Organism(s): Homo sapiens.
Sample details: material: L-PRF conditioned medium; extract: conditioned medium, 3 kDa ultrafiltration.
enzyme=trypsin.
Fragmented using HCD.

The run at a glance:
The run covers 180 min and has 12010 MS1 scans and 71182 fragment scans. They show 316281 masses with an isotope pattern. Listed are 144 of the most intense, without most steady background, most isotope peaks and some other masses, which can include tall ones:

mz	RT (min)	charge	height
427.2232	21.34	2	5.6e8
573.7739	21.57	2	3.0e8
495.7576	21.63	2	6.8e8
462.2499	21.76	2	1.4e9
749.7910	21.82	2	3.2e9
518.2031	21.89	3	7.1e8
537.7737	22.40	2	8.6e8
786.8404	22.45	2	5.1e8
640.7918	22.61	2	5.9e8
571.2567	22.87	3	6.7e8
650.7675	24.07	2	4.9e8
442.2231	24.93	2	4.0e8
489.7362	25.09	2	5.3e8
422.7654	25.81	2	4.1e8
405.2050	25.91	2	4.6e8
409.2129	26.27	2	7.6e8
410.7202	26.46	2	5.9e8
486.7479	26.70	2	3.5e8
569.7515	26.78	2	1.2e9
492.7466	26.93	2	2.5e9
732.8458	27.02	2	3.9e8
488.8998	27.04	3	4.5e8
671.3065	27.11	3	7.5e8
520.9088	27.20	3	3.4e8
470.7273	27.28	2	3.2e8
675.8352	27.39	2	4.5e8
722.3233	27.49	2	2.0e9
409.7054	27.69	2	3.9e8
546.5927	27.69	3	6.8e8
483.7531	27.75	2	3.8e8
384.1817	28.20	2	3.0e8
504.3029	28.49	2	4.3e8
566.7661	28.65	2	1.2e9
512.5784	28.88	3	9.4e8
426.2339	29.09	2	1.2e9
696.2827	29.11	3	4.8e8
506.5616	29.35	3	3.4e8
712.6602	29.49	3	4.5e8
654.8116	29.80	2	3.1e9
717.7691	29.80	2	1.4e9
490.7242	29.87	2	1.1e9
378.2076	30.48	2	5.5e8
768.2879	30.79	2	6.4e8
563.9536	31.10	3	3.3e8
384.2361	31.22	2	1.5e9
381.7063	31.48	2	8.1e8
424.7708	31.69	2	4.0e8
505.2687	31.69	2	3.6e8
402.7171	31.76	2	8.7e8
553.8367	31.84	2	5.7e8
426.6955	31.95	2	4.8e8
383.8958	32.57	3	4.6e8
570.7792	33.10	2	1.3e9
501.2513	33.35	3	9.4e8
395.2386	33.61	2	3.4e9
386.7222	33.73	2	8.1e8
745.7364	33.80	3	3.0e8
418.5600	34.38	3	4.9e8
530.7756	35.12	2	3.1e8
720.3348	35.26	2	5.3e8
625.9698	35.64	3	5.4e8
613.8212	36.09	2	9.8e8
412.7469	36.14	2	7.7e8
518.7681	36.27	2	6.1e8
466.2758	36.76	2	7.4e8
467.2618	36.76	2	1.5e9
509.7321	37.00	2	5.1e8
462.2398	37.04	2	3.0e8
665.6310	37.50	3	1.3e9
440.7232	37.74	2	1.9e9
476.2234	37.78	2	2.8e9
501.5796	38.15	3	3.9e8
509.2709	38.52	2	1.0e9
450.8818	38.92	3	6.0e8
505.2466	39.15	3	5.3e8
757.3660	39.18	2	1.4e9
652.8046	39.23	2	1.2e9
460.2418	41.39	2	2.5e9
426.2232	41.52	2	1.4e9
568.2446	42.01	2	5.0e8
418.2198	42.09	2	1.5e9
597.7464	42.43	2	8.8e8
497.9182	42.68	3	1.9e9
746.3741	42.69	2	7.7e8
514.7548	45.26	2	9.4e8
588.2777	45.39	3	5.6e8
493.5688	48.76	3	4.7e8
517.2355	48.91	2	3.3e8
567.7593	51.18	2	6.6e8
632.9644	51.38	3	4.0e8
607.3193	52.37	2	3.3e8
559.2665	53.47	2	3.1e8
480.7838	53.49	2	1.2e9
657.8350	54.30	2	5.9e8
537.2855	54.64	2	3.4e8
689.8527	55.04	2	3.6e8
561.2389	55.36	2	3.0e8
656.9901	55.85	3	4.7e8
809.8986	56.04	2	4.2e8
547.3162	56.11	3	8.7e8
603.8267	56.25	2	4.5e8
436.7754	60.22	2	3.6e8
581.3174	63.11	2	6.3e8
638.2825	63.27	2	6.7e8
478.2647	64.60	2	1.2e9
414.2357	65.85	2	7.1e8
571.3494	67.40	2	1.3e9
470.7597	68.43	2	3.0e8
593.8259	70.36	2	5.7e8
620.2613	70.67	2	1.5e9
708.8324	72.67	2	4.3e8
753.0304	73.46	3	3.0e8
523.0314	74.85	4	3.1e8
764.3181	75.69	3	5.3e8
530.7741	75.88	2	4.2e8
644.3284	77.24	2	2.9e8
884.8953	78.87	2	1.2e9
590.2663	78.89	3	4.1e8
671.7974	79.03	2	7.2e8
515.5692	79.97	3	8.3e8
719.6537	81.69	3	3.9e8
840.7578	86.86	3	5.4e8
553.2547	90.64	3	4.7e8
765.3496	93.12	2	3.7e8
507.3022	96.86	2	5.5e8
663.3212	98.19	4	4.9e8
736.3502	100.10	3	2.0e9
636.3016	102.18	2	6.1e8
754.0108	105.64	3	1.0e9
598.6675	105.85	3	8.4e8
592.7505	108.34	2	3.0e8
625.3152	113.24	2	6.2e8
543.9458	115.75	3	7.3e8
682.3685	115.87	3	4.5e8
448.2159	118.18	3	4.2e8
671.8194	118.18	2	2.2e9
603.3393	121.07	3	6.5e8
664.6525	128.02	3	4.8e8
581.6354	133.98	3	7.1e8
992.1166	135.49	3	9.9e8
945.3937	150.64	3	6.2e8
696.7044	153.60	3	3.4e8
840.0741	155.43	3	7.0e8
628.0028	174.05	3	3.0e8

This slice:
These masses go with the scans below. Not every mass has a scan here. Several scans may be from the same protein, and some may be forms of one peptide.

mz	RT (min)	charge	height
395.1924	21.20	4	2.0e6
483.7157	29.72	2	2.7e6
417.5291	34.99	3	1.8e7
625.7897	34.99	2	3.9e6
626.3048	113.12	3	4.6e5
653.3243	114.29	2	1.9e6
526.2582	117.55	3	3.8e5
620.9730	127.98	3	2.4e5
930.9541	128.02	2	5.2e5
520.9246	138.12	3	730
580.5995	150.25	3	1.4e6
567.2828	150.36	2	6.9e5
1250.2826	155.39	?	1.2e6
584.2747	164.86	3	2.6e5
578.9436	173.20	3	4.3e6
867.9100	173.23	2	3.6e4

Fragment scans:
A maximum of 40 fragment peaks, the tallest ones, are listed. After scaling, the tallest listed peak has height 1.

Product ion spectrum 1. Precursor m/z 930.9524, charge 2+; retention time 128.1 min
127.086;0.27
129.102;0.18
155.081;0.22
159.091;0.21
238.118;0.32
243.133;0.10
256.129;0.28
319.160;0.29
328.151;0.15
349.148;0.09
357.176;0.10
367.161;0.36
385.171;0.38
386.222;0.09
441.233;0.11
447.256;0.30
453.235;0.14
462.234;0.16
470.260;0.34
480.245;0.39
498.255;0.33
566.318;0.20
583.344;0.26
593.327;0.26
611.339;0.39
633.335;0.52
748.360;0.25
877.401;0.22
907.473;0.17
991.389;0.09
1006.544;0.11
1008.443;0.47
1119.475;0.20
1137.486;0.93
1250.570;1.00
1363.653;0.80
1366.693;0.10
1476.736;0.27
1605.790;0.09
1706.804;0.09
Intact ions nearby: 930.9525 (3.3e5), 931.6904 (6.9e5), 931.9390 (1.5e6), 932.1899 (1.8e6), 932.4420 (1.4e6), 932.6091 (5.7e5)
Peak annotations: y3 (319.160), y4 (447.256), y5 (633.335), y6 (748.360), y7 (877.401), y8 (1008.443), y9 (1137.486), y10 (1250.570), y11 (1363.653), y12 (1476.736), y13 (1605.790), b2 (155.081), b3 (256.129), b4 (385.171), b5 (498.255), b6 (611.339), y1-H2O (129.102), y9-H2O (1119.475), b3-H2O (238.118), b4-H2O (367.161), b5-H2O (480.245), b6-H2O (593.327), a2 (127.086), a4 (357.176), a5 (470.260), a6 (583.344), EL internal (243.133), PTE internal (328.151), PTEL internal (441.233), imm. W (159.091)
Best match: GPTELLIEMEDWKGDK - firm
Source protein: Fibrinogen beta chain (FGB, P02675)

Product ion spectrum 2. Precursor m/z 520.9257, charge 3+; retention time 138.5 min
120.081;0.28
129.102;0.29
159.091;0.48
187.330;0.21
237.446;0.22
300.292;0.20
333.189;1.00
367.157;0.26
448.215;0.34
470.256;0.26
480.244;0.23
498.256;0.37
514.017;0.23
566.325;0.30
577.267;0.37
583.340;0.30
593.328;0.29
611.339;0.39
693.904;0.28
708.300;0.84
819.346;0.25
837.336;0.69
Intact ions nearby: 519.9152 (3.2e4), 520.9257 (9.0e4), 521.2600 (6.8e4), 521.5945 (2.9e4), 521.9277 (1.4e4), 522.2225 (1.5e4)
Relative to scan 1, the neutral mass is about 300.13 Da lighter. Recurring here: scan 1's b5 and b6. Shifted by that mass: that scan's y6 to 448.215 (y3 here), y7 to 577.267 (y4 here), y8 to 708.300 (y5 here), y9 to 837.336 (y6 here).
Peak annotations: y2 (333.189), y3 (448.215), y4 (577.267), y5 (708.300), y6 (837.336), b5 (498.256), b6 (611.339), y1-H2O (129.102), y6-H2O (819.346), b4-H2O (367.157), b5-H2O (480.244), b6-H2O (593.328), a5 (470.256), a6 (583.340), imm. W (159.091)
Best match: GPTELLIEMEDWK - firm
Source protein: Fibrinogen beta chain (FGB, P02675)

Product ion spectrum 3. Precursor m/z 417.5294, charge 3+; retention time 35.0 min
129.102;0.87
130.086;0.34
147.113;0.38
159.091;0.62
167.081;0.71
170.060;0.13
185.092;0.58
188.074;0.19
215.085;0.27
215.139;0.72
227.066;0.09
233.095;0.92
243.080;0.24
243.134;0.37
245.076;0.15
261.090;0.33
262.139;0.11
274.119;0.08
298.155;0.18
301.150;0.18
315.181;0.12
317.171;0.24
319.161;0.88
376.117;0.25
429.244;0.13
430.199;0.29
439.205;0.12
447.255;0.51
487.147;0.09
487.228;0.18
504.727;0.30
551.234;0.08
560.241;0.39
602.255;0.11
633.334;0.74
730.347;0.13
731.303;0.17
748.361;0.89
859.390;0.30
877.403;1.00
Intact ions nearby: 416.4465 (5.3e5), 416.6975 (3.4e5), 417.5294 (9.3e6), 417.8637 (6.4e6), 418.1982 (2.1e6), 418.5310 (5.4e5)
Compared with scan 1, this peptide measures about 610.32 Da lighter. Shared peaks include that scan's y3, y4, y5, y6 and y7.
Peak annotations: y1 (147.113), y2 (262.139), y3 (319.161), y4 (447.255), y5 (633.334), y5^2+ (317.171), y6 (748.361), y7 (877.403), y7^2+ (439.205), y8^2+ (504.727), b2 (243.134), y1-H2O (129.102), y1-NH3 (130.086), y3-H2O (301.150), y4-H2O (429.244), y6-H2O (730.347), y7-H2O (859.390), y7-H2O^2+ (430.199), y9-H2O^2+ (560.241), a2 (215.139), ED-H2O internal (227.066), EM-CO internal (233.095), EM-H2O internal (243.080), ED internal (245.076), EM internal (261.090), WK internal (315.181), MED internal (376.117), DWKG internal (487.228), imm. W (159.091)
Best match: IEMEDWKGDK - firm
Source protein: Fibrinogen beta chain (FGB, P02675)

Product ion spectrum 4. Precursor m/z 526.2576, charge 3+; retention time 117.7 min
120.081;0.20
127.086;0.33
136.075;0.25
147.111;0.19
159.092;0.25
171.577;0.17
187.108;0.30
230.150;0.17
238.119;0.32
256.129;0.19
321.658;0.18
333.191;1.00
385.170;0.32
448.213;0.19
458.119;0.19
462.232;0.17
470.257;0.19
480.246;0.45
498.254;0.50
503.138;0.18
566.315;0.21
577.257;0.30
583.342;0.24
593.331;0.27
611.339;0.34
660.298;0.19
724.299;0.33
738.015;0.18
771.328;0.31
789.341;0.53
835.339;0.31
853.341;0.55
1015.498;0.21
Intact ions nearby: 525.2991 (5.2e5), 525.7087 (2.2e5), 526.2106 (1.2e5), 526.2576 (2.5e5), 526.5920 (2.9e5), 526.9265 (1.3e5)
Against scan 2, the neutral mass is about 16.00 Da heavier. Recurring here: scan 2's b5, b6, y2, y3 and y4. Shifted by that mass: scan 2's y5 to 724.299, y6 to 853.341.
Peak annotations: y1 (147.111), y2 (333.191), y3 (448.213), y4 (577.257), y5 (724.299), y6 (853.341), b3 (256.129), b4 (385.170), b5 (498.254), b6 (611.339), y5-CH4SO (660.298), y6-CH4SO (789.341), y6-H2O (835.339), b3-H2O (238.119), b5-H2O (480.246), b6-H2O (593.331), a2 (127.086), a5 (470.257), a6 (583.342), imm. W (159.092)
Best match: GPTELLIEM[Oxidation]EDWK - firm
Source protein: Fibrinogen beta chain (FGB, P02675)

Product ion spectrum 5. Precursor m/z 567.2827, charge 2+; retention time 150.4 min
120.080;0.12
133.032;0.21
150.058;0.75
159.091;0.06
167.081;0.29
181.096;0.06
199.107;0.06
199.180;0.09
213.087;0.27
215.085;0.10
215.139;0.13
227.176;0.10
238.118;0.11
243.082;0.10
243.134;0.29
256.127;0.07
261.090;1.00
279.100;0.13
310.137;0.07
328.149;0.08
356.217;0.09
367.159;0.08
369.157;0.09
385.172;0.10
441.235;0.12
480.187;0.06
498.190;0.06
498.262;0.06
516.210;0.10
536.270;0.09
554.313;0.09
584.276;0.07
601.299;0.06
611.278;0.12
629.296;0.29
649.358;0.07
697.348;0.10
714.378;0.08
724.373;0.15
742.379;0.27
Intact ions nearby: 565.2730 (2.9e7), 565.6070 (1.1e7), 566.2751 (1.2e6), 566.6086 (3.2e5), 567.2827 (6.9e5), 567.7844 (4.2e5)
Peak annotations: y1 (150.058), y2 (279.100), b5 (516.210), b6 (629.296), b7 (742.379), y2-H2O (261.090), b4-H2O (369.157), b7-H2O (724.373), a6 (601.299), PT-H2O internal (181.096), PT internal (199.107), LL-CO internal (199.180), EL-CO internal (215.139), LL internal (227.176), GPT-H2O internal (238.118), EL internal (243.134), GPT internal (256.127), PTE-H2O internal (310.137), PTE internal (328.149), ELL internal (356.217), GPTE internal (385.172), PTEL internal (441.235)
Best match: MGPTELLIEM - firm
Source protein: Fibrinogen beta chain (FGB, P02675)

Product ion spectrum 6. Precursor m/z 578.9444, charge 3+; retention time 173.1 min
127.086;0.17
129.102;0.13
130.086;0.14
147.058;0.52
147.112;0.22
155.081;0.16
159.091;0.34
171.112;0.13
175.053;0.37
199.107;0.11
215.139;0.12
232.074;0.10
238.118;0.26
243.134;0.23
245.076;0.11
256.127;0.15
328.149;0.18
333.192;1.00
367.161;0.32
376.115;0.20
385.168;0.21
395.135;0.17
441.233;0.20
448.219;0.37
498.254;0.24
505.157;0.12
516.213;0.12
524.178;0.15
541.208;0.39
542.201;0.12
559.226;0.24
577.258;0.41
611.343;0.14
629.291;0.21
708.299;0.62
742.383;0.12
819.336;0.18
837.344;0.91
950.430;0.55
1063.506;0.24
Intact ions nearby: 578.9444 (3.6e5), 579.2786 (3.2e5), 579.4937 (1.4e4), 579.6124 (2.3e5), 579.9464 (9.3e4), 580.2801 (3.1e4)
Against scan 2, this peptide measures about 174.06 Da heavier. The peaks in common include that scan's y2, y3, y4, y5 and y6.
Peak annotations: y1 (147.112), y2 (333.192), y3 (448.219), y4 (577.258), y5 (708.299), y6 (837.344), y7 (950.430), y8 (1063.506), b1 (175.053), b2 (232.074), b5 (559.226), y1-H2O (129.102), y1-NH3 (130.086), y6-H2O (819.336), b5-H2O (541.208), a1 (147.058), GP-CO internal (127.086), GP internal (155.081), PT-CO internal (171.112), PT internal (199.107), EL-CO internal (215.139), GPT-H2O internal (238.118), EL internal (243.134), ED internal (245.076), GPT internal (256.127), PTE internal (328.149), MED internal (376.115), GPTE internal (385.168), PTEL internal (441.233), EMED internal (505.157), imm. W (159.091)
Best match: [Carbamyl]-MGPTELLIEMEDWK - good
Source protein: Fibrinogen beta chain (FGB, P02675)

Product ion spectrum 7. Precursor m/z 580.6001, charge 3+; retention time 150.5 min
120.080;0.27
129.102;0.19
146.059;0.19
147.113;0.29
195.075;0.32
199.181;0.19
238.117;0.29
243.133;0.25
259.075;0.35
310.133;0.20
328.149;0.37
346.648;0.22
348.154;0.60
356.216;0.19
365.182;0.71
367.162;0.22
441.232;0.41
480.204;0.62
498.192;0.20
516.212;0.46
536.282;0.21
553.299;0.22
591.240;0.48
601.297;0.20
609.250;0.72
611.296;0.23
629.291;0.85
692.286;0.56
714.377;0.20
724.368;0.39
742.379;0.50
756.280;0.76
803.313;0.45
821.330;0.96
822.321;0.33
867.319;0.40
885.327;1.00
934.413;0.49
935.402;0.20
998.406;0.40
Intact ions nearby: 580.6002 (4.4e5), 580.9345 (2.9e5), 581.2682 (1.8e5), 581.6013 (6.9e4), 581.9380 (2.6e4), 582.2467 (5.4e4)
Compared with scan 5, the neutral mass is about 606.23 Da heavier. Shared peaks include scan 5's b5, b6 and b7. Shifted by that mass: that scan's y1 to 756.280 (y5 here), y2 to 885.327 (y6 here).
Peak annotations: y1 (147.113), y2 (365.182), y3 (480.204), y4 (609.250), y5 (756.280), y6 (885.327), y7 (998.406), b5 (516.212), b6 (629.291), b7 (742.379), y1-H2O (129.102), y2-NH3 (348.154), y4-H2O (591.240), y5-CH4SO (692.286), y6-CH4SO (821.330), y6-H2O (867.319), y7-CH4SO (934.413), b7-H2O (724.368), a6 (601.297), EL internal (243.133), PTE internal (328.149), ELL internal (356.216), PTEL internal (441.232)
Best match: MGPTELLIEM[Oxidation]EDW[Dioxidation]K - good
Source protein: Fibrinogen beta chain (FGB, P02675)

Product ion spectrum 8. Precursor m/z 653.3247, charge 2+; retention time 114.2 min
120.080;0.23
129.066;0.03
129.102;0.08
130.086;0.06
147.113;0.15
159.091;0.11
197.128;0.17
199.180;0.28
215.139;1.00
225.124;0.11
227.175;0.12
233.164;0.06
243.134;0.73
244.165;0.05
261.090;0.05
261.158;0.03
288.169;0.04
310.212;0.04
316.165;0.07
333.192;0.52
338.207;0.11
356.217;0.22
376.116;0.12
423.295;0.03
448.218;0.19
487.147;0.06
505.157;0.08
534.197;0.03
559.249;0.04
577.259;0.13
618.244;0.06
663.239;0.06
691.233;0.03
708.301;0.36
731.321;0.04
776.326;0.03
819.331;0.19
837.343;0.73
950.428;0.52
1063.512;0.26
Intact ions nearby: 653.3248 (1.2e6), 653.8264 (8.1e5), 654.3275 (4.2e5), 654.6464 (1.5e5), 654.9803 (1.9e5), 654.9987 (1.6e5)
Compared with scan 2, the neutral mass is about 255.12 Da lighter. Recurring here: that scan's y2, y3, y4, y5 and y6. Moved by the same mass: that scan's b5 to 243.134 (b2 here), b6 to 356.217 (b3 here).
Peak annotations: y1 (147.113), y2 (333.192), y3 (448.218), y4 (577.259), y5 (708.301), y6 (837.343), y7 (950.428), y8 (1063.512), b2 (243.134), b3 (356.217), y1-H2O (129.102), y1-NH3 (130.086), y2-NH3 (316.165), y4-H2O (559.249), y6-H2O (819.331), b2-H2O (225.124), b3-H2O (338.207), a2 (215.139), LL-CO internal (199.180), LL internal (227.175), EM internal (261.090), MED internal (376.116), EMED internal (505.157), imm. W (159.091)
Best match: ELLIEMEDWK - firm
Source protein: Fibrinogen beta chain (FGB, P02675)

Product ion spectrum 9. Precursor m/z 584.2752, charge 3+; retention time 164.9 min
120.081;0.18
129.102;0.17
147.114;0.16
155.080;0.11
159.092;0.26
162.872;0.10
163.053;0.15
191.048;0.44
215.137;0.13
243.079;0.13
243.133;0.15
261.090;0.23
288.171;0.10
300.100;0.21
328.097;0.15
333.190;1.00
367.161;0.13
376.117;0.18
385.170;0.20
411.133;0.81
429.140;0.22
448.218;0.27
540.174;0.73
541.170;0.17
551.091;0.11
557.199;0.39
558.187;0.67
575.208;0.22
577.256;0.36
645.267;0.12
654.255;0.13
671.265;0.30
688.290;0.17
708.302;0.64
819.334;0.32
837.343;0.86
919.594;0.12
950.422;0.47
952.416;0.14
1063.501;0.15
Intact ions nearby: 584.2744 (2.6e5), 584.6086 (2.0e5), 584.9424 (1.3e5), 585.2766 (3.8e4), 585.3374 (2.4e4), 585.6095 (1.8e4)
Against scan 6, the neutral mass is about 15.99 Da heavier. Recurring here: that scan's y1, y2, y3, y4, y5, y6, y7 and y8. Shifted by that mass: scan 6's b1 to 191.048, b5 to 575.208.
Peak annotations: y1 (147.114), y2 (333.190), y3 (448.218), y4 (577.256), y5 (708.302), y6 (837.343), y7 (950.422), y8 (1063.501), b1 (191.048), b5 (575.208), b6 (688.290), y1-H2O (129.102), y6-H2O (819.334), b5-H2O (557.199), a1 (163.053), GP internal (155.080), EL-CO internal (215.137), EM-H2O internal (243.079), EL internal (243.133), EM internal (261.090), MED internal (376.117), GPTE internal (385.170), imm. W (159.092)
Best match: [Carbamyl]-M[Oxidation]GPTELLIEMEDWK - good
Source protein: Fibrinogen beta chain (FGB, P02675)

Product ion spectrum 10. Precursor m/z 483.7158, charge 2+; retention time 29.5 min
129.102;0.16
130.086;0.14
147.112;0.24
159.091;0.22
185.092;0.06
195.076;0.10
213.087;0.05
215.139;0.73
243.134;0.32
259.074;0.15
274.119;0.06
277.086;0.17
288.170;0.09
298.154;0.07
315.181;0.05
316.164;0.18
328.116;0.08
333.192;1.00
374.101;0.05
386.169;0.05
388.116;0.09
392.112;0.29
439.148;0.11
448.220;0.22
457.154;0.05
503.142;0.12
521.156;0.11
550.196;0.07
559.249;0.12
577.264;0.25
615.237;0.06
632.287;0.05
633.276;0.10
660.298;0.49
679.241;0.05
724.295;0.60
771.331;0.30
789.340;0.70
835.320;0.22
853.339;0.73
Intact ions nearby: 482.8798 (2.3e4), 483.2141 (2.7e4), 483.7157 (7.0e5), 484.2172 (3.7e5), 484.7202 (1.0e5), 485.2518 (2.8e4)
Compared with scan 4, the neutral mass is about 610.33 Da lighter. Recurring here: scan 4's y1, y2, y3, y4, y5 and y6.
Peak annotations: y1 (147.112), y2 (333.192), y3 (448.220), y4 (577.264), y5 (724.295), y6 (853.339), b2 (243.134), y1-H2O (129.102), y1-NH3 (130.086), y2-H2O (315.181), y2-NH3 (316.164), y4-H2O (559.249), y5-CH4SO (660.298), y6-CH4SO (789.340), y6-H2O (835.320), a2 (215.139), EM[Oxidation]-H2O internal (259.074), EM[Oxidation] internal (277.086), M[Oxidation]ED-H2O internal (374.101), M[Oxidation]ED internal (392.112), EM[Oxidation]ED internal (521.156), imm. W (159.091)
Best match: IEM[Oxidation]EDWK - firm
Source protein: Fibrinogen beta chain (FGB, P02675)

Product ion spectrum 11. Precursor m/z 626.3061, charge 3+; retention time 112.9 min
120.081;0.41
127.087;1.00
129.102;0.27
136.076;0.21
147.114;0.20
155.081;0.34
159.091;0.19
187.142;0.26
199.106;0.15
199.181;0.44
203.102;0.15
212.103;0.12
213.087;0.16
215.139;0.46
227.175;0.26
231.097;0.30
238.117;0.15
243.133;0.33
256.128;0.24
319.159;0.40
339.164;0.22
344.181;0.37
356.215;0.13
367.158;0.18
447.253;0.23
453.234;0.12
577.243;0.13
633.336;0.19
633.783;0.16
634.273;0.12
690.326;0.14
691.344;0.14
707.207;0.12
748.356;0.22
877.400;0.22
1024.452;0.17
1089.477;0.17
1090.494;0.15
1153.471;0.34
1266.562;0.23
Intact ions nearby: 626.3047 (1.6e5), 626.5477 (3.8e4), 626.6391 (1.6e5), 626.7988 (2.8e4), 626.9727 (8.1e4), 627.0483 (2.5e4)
Against scan 1, the neutral mass is about 16.01 Da heavier. Shared peaks include that scan's b2, b3, y3, y4, y5, y6 and y7. Shifted by that mass: that scan's y9 to 1153.471, y10 to 1266.562.
Peak annotations: y1 (147.114), y3 (319.159), y4 (447.253), y5 (633.336), y6 (748.356), y7 (877.400), y9 (1153.471), y9^2+ (577.243), y10 (1266.562), y10^2+ (633.783), y11^2+ (690.326), b2 (155.081), b3 (256.128), y1-H2O (129.102), y9-CH4SO (1089.477), b3-H2O (238.117), b4-H2O (367.158), a2 (127.087), PT internal (199.106), LL-CO internal (199.181), TE-CO internal (203.102), TE-H2O internal (213.087), EL-CO internal (215.139), LL internal (227.175), TE internal (231.097), EL internal (243.133), TEL internal (344.181), ELL internal (356.215), imm. W (159.091)
Best match: GPTELLIEM[Oxidation]EDWKGDK - firm
Source protein: Fibrinogen beta chain (FGB, P02675)

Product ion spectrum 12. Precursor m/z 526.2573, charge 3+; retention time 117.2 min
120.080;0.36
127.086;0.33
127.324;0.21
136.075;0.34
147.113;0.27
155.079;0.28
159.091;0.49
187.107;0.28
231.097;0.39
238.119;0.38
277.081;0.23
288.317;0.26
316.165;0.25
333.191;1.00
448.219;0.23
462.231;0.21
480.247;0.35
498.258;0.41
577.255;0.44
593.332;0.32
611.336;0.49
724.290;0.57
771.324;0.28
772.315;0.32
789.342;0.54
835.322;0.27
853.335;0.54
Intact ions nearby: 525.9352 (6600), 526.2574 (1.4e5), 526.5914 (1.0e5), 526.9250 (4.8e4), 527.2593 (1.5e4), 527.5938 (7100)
The same precursor as scan 4. Recurring here: that scan's b5, b6, y1, y2, y3, y4, y5 and y6.
Peak annotations: y1 (147.113), y2 (333.191), y3 (448.219), y4 (577.255), y5 (724.290), y6 (853.335), b2 (155.079), b5 (498.258), b6 (611.336), y2-NH3 (316.165), y6-CH4SO (789.342), y6-H2O (835.322), b3-H2O (238.119), b5-H2O (480.247), b6-H2O (593.332), a2 (127.086), TE internal (231.097), EM[Oxidation] internal (277.081), imm. W (159.091)
Best match: GPTELLIEM[Oxidation]EDWK - firm
Source protein: Fibrinogen beta chain (FGB, P02675)

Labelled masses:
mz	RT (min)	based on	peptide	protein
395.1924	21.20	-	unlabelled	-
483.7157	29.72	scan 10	IEM[Oxidation]EDWK	FGB
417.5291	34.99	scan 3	IEMEDWKGDK	FGB
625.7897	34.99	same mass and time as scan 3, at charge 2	IEMEDWKGDK	FGB
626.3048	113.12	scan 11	GPTELLIEM[Oxidation]EDWKGDK	FGB
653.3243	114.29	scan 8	ELLIEMEDWK	FGB
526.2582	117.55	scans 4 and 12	GPTELLIEM[Oxidation]EDWK	FGB
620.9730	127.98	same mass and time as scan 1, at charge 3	GPTELLIEMEDWKGDK	FGB
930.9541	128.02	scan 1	GPTELLIEMEDWKGDK	FGB
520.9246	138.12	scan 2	GPTELLIEMEDWK	FGB
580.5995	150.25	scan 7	MGPTELLIEM[Oxidation]EDW[Dioxidation]K	FGB
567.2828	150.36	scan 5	MGPTELLIEM	FGB
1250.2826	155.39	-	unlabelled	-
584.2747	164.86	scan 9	[Carbamyl]-M[Oxidation]GPTELLIEMEDWK	FGB
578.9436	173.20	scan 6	[Carbamyl]-MGPTELLIEMEDWK	FGB
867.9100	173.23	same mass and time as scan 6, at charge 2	[Carbamyl]-MGPTELLIEMEDWK	FGB

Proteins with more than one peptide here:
- Scans 1, 2, 3, 4, 5, 6, 7, 8, 9, 10, 11 and 12: 7 peptides of Fibrinogen beta chain (FGB, P02675). These scans cover residues 335-351 of its 491 residues.